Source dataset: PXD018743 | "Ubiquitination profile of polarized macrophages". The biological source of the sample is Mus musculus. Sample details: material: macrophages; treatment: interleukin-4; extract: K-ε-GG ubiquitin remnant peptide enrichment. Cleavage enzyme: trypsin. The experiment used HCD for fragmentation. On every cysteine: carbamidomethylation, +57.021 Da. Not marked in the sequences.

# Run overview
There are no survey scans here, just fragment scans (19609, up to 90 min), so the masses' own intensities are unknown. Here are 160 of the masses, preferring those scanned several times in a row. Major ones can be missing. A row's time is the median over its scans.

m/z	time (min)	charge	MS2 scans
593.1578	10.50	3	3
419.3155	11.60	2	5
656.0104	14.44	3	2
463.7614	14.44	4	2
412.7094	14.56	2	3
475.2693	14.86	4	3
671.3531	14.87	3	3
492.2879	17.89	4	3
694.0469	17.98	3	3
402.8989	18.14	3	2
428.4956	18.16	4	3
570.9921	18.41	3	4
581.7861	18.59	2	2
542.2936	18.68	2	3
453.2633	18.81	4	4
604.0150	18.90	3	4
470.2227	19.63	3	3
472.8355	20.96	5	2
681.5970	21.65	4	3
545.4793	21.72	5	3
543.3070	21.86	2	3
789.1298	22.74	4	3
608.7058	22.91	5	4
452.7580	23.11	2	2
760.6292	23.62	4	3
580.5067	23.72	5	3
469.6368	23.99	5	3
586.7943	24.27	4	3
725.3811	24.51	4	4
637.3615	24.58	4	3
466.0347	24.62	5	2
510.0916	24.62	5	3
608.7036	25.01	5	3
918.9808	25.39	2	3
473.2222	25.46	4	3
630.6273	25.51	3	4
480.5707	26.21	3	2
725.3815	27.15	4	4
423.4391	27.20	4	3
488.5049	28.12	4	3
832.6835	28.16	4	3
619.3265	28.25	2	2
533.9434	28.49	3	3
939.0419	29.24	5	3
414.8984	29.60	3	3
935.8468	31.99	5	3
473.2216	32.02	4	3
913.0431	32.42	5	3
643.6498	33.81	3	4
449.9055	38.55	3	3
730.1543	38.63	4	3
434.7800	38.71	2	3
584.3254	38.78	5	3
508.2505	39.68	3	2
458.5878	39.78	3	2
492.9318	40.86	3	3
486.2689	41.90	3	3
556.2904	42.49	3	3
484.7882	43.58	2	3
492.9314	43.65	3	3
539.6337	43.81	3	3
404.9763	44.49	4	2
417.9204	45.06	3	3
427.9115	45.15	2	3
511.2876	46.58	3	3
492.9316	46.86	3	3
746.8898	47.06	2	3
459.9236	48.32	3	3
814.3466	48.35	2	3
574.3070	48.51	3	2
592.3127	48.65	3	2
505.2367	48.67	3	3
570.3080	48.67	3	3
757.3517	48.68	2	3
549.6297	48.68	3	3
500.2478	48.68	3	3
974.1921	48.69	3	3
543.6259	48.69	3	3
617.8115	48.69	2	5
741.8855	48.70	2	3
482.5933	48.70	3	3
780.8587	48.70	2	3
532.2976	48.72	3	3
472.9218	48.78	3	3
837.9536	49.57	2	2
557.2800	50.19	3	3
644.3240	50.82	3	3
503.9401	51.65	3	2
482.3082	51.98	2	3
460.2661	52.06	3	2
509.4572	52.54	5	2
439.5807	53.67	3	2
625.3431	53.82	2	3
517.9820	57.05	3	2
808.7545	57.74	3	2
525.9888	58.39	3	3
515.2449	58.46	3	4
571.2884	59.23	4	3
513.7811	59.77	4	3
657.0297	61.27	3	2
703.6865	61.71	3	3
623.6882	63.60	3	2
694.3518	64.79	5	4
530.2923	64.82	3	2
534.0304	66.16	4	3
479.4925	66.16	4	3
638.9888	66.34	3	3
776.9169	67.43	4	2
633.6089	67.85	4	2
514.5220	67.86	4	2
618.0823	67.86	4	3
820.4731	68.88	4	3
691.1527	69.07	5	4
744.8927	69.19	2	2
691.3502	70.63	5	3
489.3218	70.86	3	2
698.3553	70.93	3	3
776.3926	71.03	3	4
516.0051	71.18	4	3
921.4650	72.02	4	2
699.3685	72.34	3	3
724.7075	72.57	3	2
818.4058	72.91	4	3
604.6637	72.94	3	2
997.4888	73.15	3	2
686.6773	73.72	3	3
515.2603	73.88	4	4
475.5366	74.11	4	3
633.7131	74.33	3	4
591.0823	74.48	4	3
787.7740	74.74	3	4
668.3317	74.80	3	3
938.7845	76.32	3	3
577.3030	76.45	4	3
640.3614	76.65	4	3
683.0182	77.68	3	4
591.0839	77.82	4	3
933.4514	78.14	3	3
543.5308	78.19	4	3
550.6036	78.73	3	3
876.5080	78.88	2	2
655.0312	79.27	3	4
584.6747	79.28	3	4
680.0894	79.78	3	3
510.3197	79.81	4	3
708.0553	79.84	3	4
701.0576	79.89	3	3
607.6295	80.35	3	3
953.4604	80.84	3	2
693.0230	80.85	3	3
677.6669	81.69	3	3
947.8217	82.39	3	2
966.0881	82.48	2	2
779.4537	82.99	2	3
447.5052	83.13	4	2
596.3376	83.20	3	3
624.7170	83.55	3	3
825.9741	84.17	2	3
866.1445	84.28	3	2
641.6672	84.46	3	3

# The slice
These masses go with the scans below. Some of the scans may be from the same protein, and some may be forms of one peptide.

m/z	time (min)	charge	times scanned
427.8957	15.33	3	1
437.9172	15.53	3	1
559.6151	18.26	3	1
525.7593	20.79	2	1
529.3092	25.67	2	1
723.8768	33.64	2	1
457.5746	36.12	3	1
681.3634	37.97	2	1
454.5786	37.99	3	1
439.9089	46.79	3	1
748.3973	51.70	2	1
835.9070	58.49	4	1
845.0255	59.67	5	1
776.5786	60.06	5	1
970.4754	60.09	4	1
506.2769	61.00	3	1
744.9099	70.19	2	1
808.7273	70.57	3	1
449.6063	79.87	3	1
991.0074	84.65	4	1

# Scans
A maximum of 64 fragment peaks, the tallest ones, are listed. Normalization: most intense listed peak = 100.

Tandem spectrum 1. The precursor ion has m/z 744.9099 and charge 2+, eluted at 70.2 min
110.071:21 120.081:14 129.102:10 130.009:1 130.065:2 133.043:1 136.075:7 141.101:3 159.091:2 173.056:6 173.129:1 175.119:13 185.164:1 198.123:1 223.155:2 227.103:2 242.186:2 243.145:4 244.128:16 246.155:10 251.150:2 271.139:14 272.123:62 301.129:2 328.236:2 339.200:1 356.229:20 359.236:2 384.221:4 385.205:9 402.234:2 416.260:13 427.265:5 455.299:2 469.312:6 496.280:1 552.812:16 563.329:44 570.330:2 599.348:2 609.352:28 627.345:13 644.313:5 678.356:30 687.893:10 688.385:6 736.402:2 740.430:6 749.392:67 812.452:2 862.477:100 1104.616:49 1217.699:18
Proposed peptide: DGVLK[GG]LADFGLAR
Posterior probability: 99%
Matched peaks: 120.08 = imm(F), 173.06 = b2, 175.12 = y1, 244.13 = a3, 246.16 = y2, 272.12 = b3, 328.24 = int. LK[GG]-CO, 356.23 = int. LK[GG], 359.24 = y3, 385.21 = b4, 416.26 = y4, 427.27 = int. K[GG]LA, 455.30 = int. VLK[GG], 469.31 = int. LK[GG]L, 552.81 = y9 2+, 563.33 = y5, 599.35 = a5, 609.35 = y10 2+, 627.35 = b5, 678.36 = y6, 736.40 = prec-NH3 2+, 740.43 = b6, 749.39 = y7, 862.48 = y8, 1104.62 = y9, 1217.70 = y10

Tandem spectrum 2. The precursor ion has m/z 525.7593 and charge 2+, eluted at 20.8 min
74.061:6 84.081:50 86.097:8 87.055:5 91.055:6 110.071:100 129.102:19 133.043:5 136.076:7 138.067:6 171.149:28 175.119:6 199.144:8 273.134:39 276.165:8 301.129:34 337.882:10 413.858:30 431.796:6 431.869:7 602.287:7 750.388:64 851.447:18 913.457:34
Proposed peptide: HYFEK[GG]GR
Posterior probability: 95%
Matched peaks: 110.07 = imm(H), 136.08 = imm(Y), 175.12 = y1, 273.13 = a2, 301.13 = b2, 750.39 = y5, 913.46 = y6

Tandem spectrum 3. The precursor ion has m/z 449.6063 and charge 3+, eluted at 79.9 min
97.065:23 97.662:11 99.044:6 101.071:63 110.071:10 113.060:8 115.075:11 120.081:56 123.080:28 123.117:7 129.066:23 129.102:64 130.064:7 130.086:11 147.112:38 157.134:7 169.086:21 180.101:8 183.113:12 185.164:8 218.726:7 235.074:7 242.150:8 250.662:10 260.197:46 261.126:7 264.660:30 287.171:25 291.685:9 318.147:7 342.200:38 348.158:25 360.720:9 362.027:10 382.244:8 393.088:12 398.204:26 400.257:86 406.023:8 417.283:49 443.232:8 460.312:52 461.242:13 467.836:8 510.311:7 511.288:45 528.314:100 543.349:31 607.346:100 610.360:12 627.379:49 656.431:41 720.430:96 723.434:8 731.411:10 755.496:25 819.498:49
Proposed peptide: KSALQVLM[Oxidation]SILK
Posterior probability: 99%
Matched peaks: 101.07 = imm(Q), 129.10 = y1-H2O, 130.09 = y1-NH3, 147.11 = y1, 235.07 = int. M[Oxidation]S, 242.15 = int. LQ, 260.20 = y2, 261.13 = int. LM[Oxidation], 264.66 = b5 2+, 287.17 = b3, 348.16 = int. LM[Oxidation]S, 360.72 = y6 2+, 382.24 = b4-H2O, 400.26 = b4, 460.31 = y4, 461.24 = int. LM[Oxidation]SI, 511.29 = b5-NH3, 528.31 = b5, 543.35 = y5-CH4SO, 607.35 = y5, 610.36 = b6-NH3, 627.38 = b6, 656.43 = y6-CH4SO, 720.43 = y6, 723.43 = b7-NH3, 755.50 = y7-CH4SO, 819.50 = y7

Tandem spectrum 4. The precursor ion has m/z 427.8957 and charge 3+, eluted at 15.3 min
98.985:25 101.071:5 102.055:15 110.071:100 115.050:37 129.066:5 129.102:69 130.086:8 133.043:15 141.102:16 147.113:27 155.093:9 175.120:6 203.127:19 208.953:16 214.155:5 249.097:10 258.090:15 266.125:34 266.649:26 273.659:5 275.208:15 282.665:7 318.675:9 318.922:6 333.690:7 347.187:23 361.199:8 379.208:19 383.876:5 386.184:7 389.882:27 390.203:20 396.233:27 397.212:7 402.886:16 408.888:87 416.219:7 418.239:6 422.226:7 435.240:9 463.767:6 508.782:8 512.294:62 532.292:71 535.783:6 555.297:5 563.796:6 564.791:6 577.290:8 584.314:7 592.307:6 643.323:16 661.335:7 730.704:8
Proposed peptide: HQIK[GG]EPCKK
Posterior probability: 99%
Matched peaks: 101.07 = imm(Q), 102.06 = imm(E), 110.07 = imm(H), 129.10 = y1-H2O, 130.09 = y1-NH3, 133.04 = imm(C(cam)), 147.11 = y1, 249.10 = b2-NH3, 266.13 = b2, 266.65 = y4 2+, 275.21 = y2, 361.20 = b3-H2O, 379.21 = b3, 386.18 = int. PCK, 435.24 = y3, 508.78 = y7 2+, 532.29 = y4, 643.32 = y5-H2O, 661.34 = y5

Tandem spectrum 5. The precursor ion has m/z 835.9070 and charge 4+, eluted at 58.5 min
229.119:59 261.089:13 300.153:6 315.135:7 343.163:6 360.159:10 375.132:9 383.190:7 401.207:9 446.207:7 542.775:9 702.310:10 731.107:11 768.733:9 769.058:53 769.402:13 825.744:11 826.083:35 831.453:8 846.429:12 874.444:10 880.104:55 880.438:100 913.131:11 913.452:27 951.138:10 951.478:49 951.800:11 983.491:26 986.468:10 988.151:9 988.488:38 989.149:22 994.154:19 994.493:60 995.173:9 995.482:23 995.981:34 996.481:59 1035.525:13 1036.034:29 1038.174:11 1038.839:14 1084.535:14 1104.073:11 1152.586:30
Proposed peptide: DLMENVYGNPHSQNITSK[GG]LTHDTVEQVR at M+1
Posterior probability: 90%
Matched peaks: 229.12 = b2, 343.16 = int. ENV, 360.16 = b3, 375.13 = int. MEN, 542.78 = y9 2+, 702.31 = b6, 768.73 = y19 3+, 825.74 = y21 3+, 826.08 = y21 3+ M+1, 846.43 = y7, 880.10 = y22 3+, 880.44 = y22 3+ M+1, 913.13 = y23 3+, 951.14 = y24 3+, 951.48 = y24 3+ M+1, 983.49 = y8, 994.15 = y25 3+, 994.49 = y25 3+ M+1, 1035.53 = y17 2+, 1036.03 = y17 2+ M+1, 1084.54 = y9, 1104.07 = y18 2+, 1152.59 = y19 2+

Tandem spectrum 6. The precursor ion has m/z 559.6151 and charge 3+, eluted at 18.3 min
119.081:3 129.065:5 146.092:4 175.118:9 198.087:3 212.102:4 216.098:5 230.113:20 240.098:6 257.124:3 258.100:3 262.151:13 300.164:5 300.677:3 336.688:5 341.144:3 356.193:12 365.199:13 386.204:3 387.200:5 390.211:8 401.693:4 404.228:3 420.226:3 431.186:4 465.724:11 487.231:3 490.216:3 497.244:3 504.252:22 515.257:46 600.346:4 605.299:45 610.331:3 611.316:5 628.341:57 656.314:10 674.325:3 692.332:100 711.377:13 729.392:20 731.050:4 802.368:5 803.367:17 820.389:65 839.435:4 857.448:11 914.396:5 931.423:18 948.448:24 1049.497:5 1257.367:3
Proposed peptide: K[GG]GSQITQQSTNQSR
Posterior probability: 99%
Matched peaks: 175.12 = y1, 198.09 = int. SQ-H2O, 212.10 = int. TQ-H2O, 216.10 = int. SQ, 230.11 = int. TQ, 257.12 = int. QQ, 262.15 = y2, 300.16 = b2, 356.19 = b6-H2O 2+, 365.20 = b6 2+, 386.20 = int. GSQI, 387.20 = b3, 390.21 = y3, 401.69 = y7-H2O 2+, 420.23 = b7-H2O 2+, 431.19 = int. QSTN, 465.72 = y8-H2O 2+, 487.23 = y4-NH3, 497.24 = b4-H2O, 504.25 = y4, 515.26 = b4, 600.35 = a5, 605.30 = y5, 610.33 = b5-H2O, 611.32 = b5-NH3, 628.34 = b5, 674.33 = y6-H2O, 692.33 = y6, 711.38 = b6-H2O, 729.39 = b6, 803.37 = y7-NH3, 820.39 = y7, 839.44 = b7-H2O, 857.45 = b7, 931.42 = y8-NH3, 948.45 = y8, 1049.50 = y9

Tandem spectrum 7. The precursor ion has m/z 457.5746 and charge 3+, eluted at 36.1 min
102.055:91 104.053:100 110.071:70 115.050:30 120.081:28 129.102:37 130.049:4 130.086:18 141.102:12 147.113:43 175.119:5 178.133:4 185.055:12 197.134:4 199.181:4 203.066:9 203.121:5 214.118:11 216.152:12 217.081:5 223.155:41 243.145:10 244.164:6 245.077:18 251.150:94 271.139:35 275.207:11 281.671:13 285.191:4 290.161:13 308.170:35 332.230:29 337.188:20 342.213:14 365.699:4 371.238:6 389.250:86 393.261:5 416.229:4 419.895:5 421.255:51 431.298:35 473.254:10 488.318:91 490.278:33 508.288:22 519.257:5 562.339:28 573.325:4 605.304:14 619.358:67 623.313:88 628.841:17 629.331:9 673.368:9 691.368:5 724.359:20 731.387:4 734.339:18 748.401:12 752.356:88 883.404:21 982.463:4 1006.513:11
Proposed peptide: HLGLSDEMVK[GG]K
Posterior probability: 99%
Matched peaks: 102.06 = imm(E), 104.05 = imm(M), 110.07 = imm(H), 129.10 = y1-H2O, 130.09 = y1-NH3, 147.11 = y1, 185.06 = int. SD-H2O, 203.07 = int. SD, 217.08 = int. DE-CO, 223.16 = a2, 245.08 = int. DE, 251.15 = b2, 290.16 = b3-H2O, 308.17 = b3, 342.21 = int. VK[GG], 365.70 = y5-H2O 2+, 371.24 = y2-H2O, 389.25 = y2, 393.26 = a4, 421.26 = b4, 473.25 = int. MVK[GG], 488.32 = y3, 490.28 = b5-H2O, 508.29 = b5, 605.30 = b6-H2O, 619.36 = y4, 623.31 = b6, 724.36 = a7, 734.34 = b7-H2O, 748.40 = y5, 752.36 = b7, 883.40 = b8, 982.46 = b9

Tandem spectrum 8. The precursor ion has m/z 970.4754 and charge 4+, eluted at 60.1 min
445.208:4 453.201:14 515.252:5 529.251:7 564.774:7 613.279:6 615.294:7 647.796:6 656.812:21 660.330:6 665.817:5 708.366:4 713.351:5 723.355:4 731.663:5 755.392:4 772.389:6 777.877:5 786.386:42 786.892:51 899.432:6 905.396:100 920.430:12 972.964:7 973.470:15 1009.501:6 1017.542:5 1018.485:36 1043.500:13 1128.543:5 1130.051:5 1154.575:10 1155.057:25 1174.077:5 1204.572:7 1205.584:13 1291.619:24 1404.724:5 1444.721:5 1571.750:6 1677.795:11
Proposed peptide: DVFHNHGIHATTIQPEFASVGSK[GG]SSVLPCELACR
Posterior probability: 90%
Matched peaks: 445.21 = int. PEFA, 453.20 = y7 2+, 529.25 = b9 2+, 564.77 = b10 2+, 613.28 = b5, 615.29 = b11 2+, 656.81 = b12-H2O 2+, 665.82 = b12 2+, 713.35 = b13-H2O 2+, 777.88 = b14-NH3 2+, 786.39 = b14 2+, 786.89 = b14 2+ M+1, 899.43 = b16 2+, 905.40 = y7, 920.43 = b8, 972.96 = b17 2+, 973.47 = b17 2+ M+1, 1018.49 = y8, 1043.50 = b19-NH3 2+, 1128.54 = b10, 1130.05 = b21 2+, 1154.58 = y20 2+, 1204.57 = y10, 1291.62 = y11, 1571.75 = b14, 1677.80 = y14

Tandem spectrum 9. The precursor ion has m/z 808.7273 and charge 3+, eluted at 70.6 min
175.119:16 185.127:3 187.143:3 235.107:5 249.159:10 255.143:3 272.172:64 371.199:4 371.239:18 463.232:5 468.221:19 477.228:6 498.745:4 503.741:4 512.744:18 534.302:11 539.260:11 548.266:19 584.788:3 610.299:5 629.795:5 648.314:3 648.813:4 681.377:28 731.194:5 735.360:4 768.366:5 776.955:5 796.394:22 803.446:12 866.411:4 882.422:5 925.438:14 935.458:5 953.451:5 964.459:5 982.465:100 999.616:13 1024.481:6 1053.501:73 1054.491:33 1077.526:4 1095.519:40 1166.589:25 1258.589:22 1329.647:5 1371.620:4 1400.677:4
Proposed peptide: K[GG]GYFGGGTAAAYLAGEDFYVPR
Posterior probability: 99%
Matched peaks: 175.12 = y1, 185.13 = int. LA, 235.11 = int. AY, 255.14 = y2-NH3, 272.17 = y2, 371.24 = y3, 463.23 = b3, 468.22 = b9-H2O 2+, 477.23 = b9 2+, 503.74 = b10-H2O 2+, 512.74 = b10 2+, 534.30 = y4, 539.26 = b11-H2O 2+, 548.27 = b11 2+, 610.30 = b4, 629.80 = b12 2+, 681.38 = y5, 796.39 = y6, 882.42 = b8, 925.44 = y7, 953.45 = b9, 964.46 = y8-H2O, 982.47 = y8, 1024.48 = b10, 1053.50 = y9, 1054.49 = y20-NH3 2+, 1077.53 = b11-H2O, 1095.52 = b11, 1166.59 = y10, 1258.59 = b12, 1329.65 = y11, 1400.68 = y12

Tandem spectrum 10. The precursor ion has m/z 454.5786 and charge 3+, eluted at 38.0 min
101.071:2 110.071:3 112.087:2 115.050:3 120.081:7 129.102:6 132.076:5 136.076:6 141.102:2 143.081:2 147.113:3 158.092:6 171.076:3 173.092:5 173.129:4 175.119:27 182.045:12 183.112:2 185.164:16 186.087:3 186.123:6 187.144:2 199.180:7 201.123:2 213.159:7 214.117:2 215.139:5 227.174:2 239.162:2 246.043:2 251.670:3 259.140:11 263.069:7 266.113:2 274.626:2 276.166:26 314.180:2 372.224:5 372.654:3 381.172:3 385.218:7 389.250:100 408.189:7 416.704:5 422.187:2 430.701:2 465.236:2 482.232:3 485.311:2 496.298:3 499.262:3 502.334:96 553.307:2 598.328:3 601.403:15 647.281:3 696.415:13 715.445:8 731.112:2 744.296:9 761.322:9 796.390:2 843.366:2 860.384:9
Proposed peptide: DM[Oxidation]K[GG]AANVLITR
Posterior probability: 99%
Matched peaks: 112.09 = imm(R-NH3), 143.08 = int. AA, 158.09 = y1-NH3, 175.12 = y1, 185.16 = int. VL-CO, 186.09 = int. AN, 186.12 = y3-H2O 2+, 187.14 = int. IT-CO, 199.18 = int. LI-CO, 213.16 = int. VL, 214.12 = int. NV, 215.14 = int. IT, 227.17 = int. LI, 251.67 = y4 2+, 259.14 = y2-NH3, 263.07 = b2, 276.17 = y2, 314.18 = int. K[GG]A, 372.22 = y3-NH3, 372.65 = b6-NH3 2+, 385.22 = int. K[GG]AA, 389.25 = y3, 422.19 = b7-NH3 2+, 430.70 = b7 2+, 485.31 = y4-NH3, 499.26 = int. K[GG]AAN, 502.33 = y4, 601.40 = y5, 647.28 = b5, 715.45 = y6, 744.30 = b6-NH3, 761.32 = b6, 796.39 = b7-CH4SO, 843.37 = b7-NH3, 860.38 = b7

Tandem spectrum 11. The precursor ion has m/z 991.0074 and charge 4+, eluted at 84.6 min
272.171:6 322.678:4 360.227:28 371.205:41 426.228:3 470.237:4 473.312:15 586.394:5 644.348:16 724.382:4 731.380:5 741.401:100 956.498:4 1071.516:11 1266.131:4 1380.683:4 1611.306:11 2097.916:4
Proposed peptide: VFLLIQSILASSAHSDHLPSSQGTTDALDSQPPFQPR
Posterior probability: 60%
Matched peaks: 272.17 = y2, 322.68 = y5 2+, 360.23 = b3, 371.21 = y6 2+, 470.24 = y8-NH3 2+, 473.31 = b4, 586.39 = b5, 644.35 = y5, 724.38 = y6-NH3, 741.40 = y6, 956.50 = y8, 1071.52 = y9, 1380.68 = b27-NH3 2+

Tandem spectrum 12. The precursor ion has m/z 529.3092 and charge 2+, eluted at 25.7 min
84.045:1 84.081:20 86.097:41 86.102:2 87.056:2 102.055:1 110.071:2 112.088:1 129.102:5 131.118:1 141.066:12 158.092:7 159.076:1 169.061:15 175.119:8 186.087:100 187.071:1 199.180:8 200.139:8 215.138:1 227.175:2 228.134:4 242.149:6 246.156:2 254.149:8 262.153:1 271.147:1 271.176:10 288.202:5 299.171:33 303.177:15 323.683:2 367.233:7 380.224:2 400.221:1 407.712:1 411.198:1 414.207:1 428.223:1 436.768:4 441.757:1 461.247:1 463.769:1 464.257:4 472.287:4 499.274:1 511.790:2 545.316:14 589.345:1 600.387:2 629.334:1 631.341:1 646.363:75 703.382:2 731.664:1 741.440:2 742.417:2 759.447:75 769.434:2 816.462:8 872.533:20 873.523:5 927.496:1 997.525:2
Proposed peptide: ANIITK[GG]GAR
Posterior probability: 99%
Matched peaks: 86.10 = imm(L/I), 87.06 = imm(N), 112.09 = imm(R-NH3), 158.09 = a2, 169.06 = b2-NH3, 175.12 = y1, 186.09 = b2, 199.18 = int. II-CO, 200.14 = int. NI-CO, 215.14 = int. IT, 227.18 = int. II, 228.13 = int. NI, 246.16 = y2, 271.18 = a3, 299.17 = b3, 303.18 = y3, 323.68 = y5 2+, 380.22 = y6 2+, 436.77 = y7 2+, 545.32 = y4, 629.33 = y5-NH3, 646.36 = y5, 741.44 = y6-H2O, 742.42 = y6-NH3, 759.45 = y6, 872.53 = y7

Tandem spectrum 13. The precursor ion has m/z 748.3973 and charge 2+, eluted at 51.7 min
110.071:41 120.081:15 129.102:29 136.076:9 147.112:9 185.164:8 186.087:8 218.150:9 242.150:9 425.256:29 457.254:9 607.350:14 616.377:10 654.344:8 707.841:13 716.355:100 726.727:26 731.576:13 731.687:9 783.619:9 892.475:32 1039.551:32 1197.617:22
Proposed peptide: IGQGTFGEVFK[GG]AK
Posterior probability: 99%
Matched peaks: 120.08 = imm(F), 129.10 = y1-H2O, 147.11 = y1, 218.15 = y2, 607.35 = y4, 654.34 = y11-H2O 2+, 892.48 = y7, 1039.55 = y8, 1197.62 = y10

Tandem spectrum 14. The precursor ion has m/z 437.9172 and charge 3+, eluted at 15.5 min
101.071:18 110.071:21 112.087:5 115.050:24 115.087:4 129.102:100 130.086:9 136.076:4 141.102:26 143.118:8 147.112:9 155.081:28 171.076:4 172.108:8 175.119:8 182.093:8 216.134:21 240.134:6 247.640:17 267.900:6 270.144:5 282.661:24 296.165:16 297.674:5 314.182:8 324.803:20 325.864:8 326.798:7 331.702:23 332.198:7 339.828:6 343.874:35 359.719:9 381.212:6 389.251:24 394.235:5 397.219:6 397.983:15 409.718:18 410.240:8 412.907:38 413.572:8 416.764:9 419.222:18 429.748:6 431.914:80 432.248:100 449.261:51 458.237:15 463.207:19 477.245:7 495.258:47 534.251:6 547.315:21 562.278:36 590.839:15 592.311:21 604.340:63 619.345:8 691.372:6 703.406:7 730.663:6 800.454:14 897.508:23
Proposed peptide: QASKPPVSQK[GG]K
Posterior probability: 99%
Matched peaks: 101.07 = a1, 129.10 = y1-H2O, 130.09 = y1-NH3, 147.11 = y1, 172.11 = a2, 182.09 = b2-H2O, 216.13 = int. SK, 247.64 = b5-H2O 2+, 296.17 = b6-H2O 2+, 381.21 = int. PPVS, 389.25 = y2, 397.22 = b4-H2O, 410.24 = int. SKPP, 431.91 = prec-H2O 3+, 432.25 = prec-NH3 3+, 449.26 = y7 2+, 458.24 = int. SQK[GG], 495.26 = b5-NH3, 592.31 = b6-NH3, 604.34 = y4, 691.37 = b7-NH3, 703.41 = y5, 800.45 = y6, 897.51 = y7

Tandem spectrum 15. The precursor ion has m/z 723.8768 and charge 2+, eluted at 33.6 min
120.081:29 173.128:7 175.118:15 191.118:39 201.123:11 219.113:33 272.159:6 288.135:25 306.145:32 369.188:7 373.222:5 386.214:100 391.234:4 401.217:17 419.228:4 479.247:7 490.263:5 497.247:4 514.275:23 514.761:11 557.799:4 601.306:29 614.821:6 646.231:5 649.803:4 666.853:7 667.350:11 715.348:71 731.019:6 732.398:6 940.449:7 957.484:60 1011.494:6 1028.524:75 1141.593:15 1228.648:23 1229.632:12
Proposed peptide: AFSLAK[GG]NSQPNR
Posterior probability: 99%
Matched peaks: 120.08 = imm(F), 173.13 = int. SL-CO, 175.12 = y1, 191.12 = a2, 201.12 = int. SL, 219.11 = b2, 272.16 = int. SLA, 288.14 = b3-H2O, 306.15 = b3, 369.19 = y3-NH3, 386.21 = y3, 391.23 = a4, 401.22 = b4-H2O, 419.23 = b4, 479.25 = y7 2+, 490.26 = b5, 497.25 = y4-NH3, 514.28 = y4, 514.76 = y8 2+, 601.31 = y5, 614.82 = y10 2+, 715.35 = y6, 732.40 = b6, 940.45 = y7-NH3, 957.48 = y7, 1011.49 = y8-NH3, 1028.52 = y8, 1141.59 = y9, 1228.65 = y10

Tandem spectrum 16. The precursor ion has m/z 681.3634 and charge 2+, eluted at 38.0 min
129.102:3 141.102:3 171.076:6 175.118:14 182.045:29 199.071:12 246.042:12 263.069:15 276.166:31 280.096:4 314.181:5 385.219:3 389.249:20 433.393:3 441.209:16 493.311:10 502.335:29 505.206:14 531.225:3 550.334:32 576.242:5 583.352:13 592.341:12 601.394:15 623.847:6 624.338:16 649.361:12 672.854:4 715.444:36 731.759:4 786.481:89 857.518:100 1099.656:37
The same neutral mass as scan 10, in a different charge state and at about the same time. Recurring here: that scan's b2, y1, y2, y3, y4 and y6.
Proposed peptide: DM[Oxidation]K[GG]AANVLITR
Posterior probability: 99%
Matched peaks: 175.12 = y1, 199.07 = b2-CH4SO, 263.07 = b2, 276.17 = y2, 314.18 = int. K[GG]A, 385.22 = int. K[GG]AA, 389.25 = y3, 441.21 = b3-CH4SO, 502.34 = y4, 505.21 = b3, 550.33 = y9 2+, 576.24 = b4, 623.85 = y10 2+, 649.36 = prec-CH4SO 2+, 672.85 = prec-NH3 2+, 715.44 = y6, 786.48 = y7, 857.52 = y8, 1099.66 = y9

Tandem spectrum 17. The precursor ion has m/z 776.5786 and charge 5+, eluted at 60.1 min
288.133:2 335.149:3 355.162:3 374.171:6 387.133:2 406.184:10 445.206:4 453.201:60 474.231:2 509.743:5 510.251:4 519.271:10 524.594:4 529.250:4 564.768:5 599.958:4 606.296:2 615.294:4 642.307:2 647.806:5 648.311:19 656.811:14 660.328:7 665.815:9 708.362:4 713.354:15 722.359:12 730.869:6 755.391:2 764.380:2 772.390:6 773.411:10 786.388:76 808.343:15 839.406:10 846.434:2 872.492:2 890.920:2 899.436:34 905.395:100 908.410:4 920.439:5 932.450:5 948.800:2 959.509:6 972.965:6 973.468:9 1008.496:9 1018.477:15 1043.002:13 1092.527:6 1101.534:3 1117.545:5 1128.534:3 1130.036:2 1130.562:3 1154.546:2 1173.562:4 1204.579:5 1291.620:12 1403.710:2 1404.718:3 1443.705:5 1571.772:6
The same neutral mass as scan 8, in a different charge state and at about the same time. Shared peaks include scan 8's b16 2+, b17 2+, b21 2+, y7, y7 2+, y8, y10 and y11.
Proposed peptide: DVFHNHGIHATTIQPEFASVGSK[GG]SSVLPCELACR
Posterior probability: 99%
Matched peaks: 335.15 = y2, 355.16 = int. QPE, 374.17 = int. PEF, 387.13 = int. PCE, 406.18 = y3, 445.21 = int. PEFA, 453.20 = y7 2+, 474.23 = int. GSK[GG]S, 509.74 = y8 2+, 519.27 = y4, 524.59 = b14 3+, 529.25 = b9 2+, 564.77 = b10 2+, 599.96 = b16 3+, 606.30 = b11-H2O 2+, 615.29 = b11 2+, 648.31 = y5, 656.81 = b12-H2O 2+, 665.82 = b12 2+, 713.35 = b13-H2O 2+, 722.36 = b13 2+, 786.39 = b14 2+, 808.34 = y6, 839.41 = y14 2+, 890.92 = b16-NH3 2+, 899.44 = b16 2+, 905.40 = y7, 920.44 = b8, 932.45 = y16 2+, 972.97 = b17 2+, 973.47 = b17 2+ M+1, 1008.50 = b18 2+, 1018.48 = y8, 1043.00 = b19-H2O 2+, 1092.53 = b20-H2O 2+, 1101.53 = b20 2+, 1117.55 = y9, 1128.53 = b10, 1130.04 = b21 2+, 1154.55 = y20 2+, 1173.56 = b22 2+, 1204.58 = y10, 1291.62 = y11, 1443.71 = b13, 1571.77 = b14

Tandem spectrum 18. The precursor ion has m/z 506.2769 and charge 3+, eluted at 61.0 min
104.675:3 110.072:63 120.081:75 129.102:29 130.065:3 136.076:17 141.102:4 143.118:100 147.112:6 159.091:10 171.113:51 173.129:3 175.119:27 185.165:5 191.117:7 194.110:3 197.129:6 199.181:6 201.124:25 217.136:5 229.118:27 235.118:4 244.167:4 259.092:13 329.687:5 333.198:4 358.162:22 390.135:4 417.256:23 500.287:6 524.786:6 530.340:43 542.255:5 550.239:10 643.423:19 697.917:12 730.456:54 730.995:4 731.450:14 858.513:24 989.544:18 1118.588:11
Proposed peptide: AVVEEMQSLLK[GG]R
Posterior probability: 99%
Matched peaks: 143.12 = a2, 171.11 = b2, 173.13 = int. SL-CO, 175.12 = y1, 201.12 = int. SL, 229.12 = int. VE, 259.09 = int. EE, 358.16 = int. VEE, 390.14 = int. EEM, 417.26 = y2, 530.34 = y3, 643.42 = y4, 730.46 = y5, 858.51 = y6, 1118.59 = y8

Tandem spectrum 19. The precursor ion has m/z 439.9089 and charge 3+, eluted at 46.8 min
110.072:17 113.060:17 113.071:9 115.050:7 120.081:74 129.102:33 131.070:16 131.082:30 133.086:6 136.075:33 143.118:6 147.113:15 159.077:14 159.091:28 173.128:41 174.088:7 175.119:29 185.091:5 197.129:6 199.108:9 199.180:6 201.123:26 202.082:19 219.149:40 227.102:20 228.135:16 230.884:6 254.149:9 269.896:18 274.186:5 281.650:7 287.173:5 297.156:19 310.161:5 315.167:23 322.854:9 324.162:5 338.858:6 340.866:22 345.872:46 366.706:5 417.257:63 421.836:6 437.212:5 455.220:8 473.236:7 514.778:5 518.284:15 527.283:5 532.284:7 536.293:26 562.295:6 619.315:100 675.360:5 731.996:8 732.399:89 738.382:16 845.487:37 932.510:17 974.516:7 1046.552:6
Proposed peptide: ASINSLLSDK[GG]R
Posterior probability: 99%
Matched peaks: 131.08 = a2, 159.08 = b2, 175.12 = y1, 254.15 = b3-H2O, 297.16 = int. SIN-H2O, 310.16 = y4 2+, 315.17 = int. SIN, 366.71 = y5 2+, 417.26 = y2, 455.22 = b5-H2O, 473.24 = b5, 514.78 = y8-H2O 2+, 532.28 = y3, 619.32 = y4, 732.40 = y5, 845.49 = y6, 932.51 = y7, 1046.55 = y8

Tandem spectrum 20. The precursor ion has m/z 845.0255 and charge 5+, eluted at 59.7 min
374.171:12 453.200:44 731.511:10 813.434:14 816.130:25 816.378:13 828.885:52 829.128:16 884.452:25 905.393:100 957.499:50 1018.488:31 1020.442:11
Proposed peptide: TIKDVFHNHGIHATTIQPEFASVGSK[GG]SSVLPCELACR
Posterior probability: 45%
Competing matches: TIK[GG]DVFHNHGIHATTIQPEFASVGSKSSVLPCELACR, probability 15%
Matched peaks (first sequence): 374.17 = int. PEF, 453.20 = y7 2+, 884.45 = b16-H2O 2+, 905.39 = y7, 957.50 = b17 2+, 1018.49 = y8

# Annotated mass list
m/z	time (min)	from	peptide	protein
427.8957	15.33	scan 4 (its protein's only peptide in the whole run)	HQIK[GG]EPCKK	Ifih1 (rests on one peptide)
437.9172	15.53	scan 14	QASKPPVSQK[GG]K	Atad2
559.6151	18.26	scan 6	K[GG]GSQITQQSTNQSR	Cdk9
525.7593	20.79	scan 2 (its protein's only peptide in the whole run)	HYFEK[GG]GR	St6galnac4 (rests on one peptide)
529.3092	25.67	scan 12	ANIITK[GG]GAR	Mocos
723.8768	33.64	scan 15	AFSLAK[GG]NSQPNR	Cdk9
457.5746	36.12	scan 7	HLGLSDEMVK[GG]K	Mocos
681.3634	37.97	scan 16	DM[Oxidation]K[GG]AANVLITR	Cdk9
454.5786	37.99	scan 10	DM[Oxidation]K[GG]AANVLITR	Cdk9
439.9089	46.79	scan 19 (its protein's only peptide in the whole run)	ASINSLLSDK[GG]R	Atp7a (rests on one peptide)
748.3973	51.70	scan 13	IGQGTFGEVFK[GG]AK	Cdk9
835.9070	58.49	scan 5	DLMENVYGNPHSQNITSK[GG]LTHDTVEQVR at M+1	Mocos
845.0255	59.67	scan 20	TIKDVFHNHGIHATTIQPEFASVGSK[GG]SSVLPCELACR (only a guess)	Slc30a1, if the peptide is right
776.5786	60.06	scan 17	DVFHNHGIHATTIQPEFASVGSK[GG]SSVLPCELACR	Slc30a1
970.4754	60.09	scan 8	DVFHNHGIHATTIQPEFASVGSK[GG]SSVLPCELACR	Slc30a1
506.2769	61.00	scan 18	AVVEEMQSLLK[GG]R	Tbl2
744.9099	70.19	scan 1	DGVLK[GG]LADFGLAR	Cdk9
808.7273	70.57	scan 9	K[GG]GYFGGGTAAAYLAGEDFYVPR	Mocos
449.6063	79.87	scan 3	KSALQVLM[Oxidation]SILK	Ncapd3
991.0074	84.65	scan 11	VFLLIQSILASSAHSDHLPSSQGTTDALDSQPPFQPR (uncertain)	Ncapd3, if the peptide is right

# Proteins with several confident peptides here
- Scans 1, 6, 10, 13, 15 and 16: 5 peptides of Cyclin-dependent kinase 9 (Cdk9, Q99J95). These scans cover residues 25-37, 149-184 and 345-358 of its 372 residues.
- Scans 5, 7, 9 and 12: 4 peptides of Molybdenum cofactor sulfurase (Mocos, Q14CH1). These scans cover residues 71-98, 287-308, 432-442 and 765-773 of its 862 residues.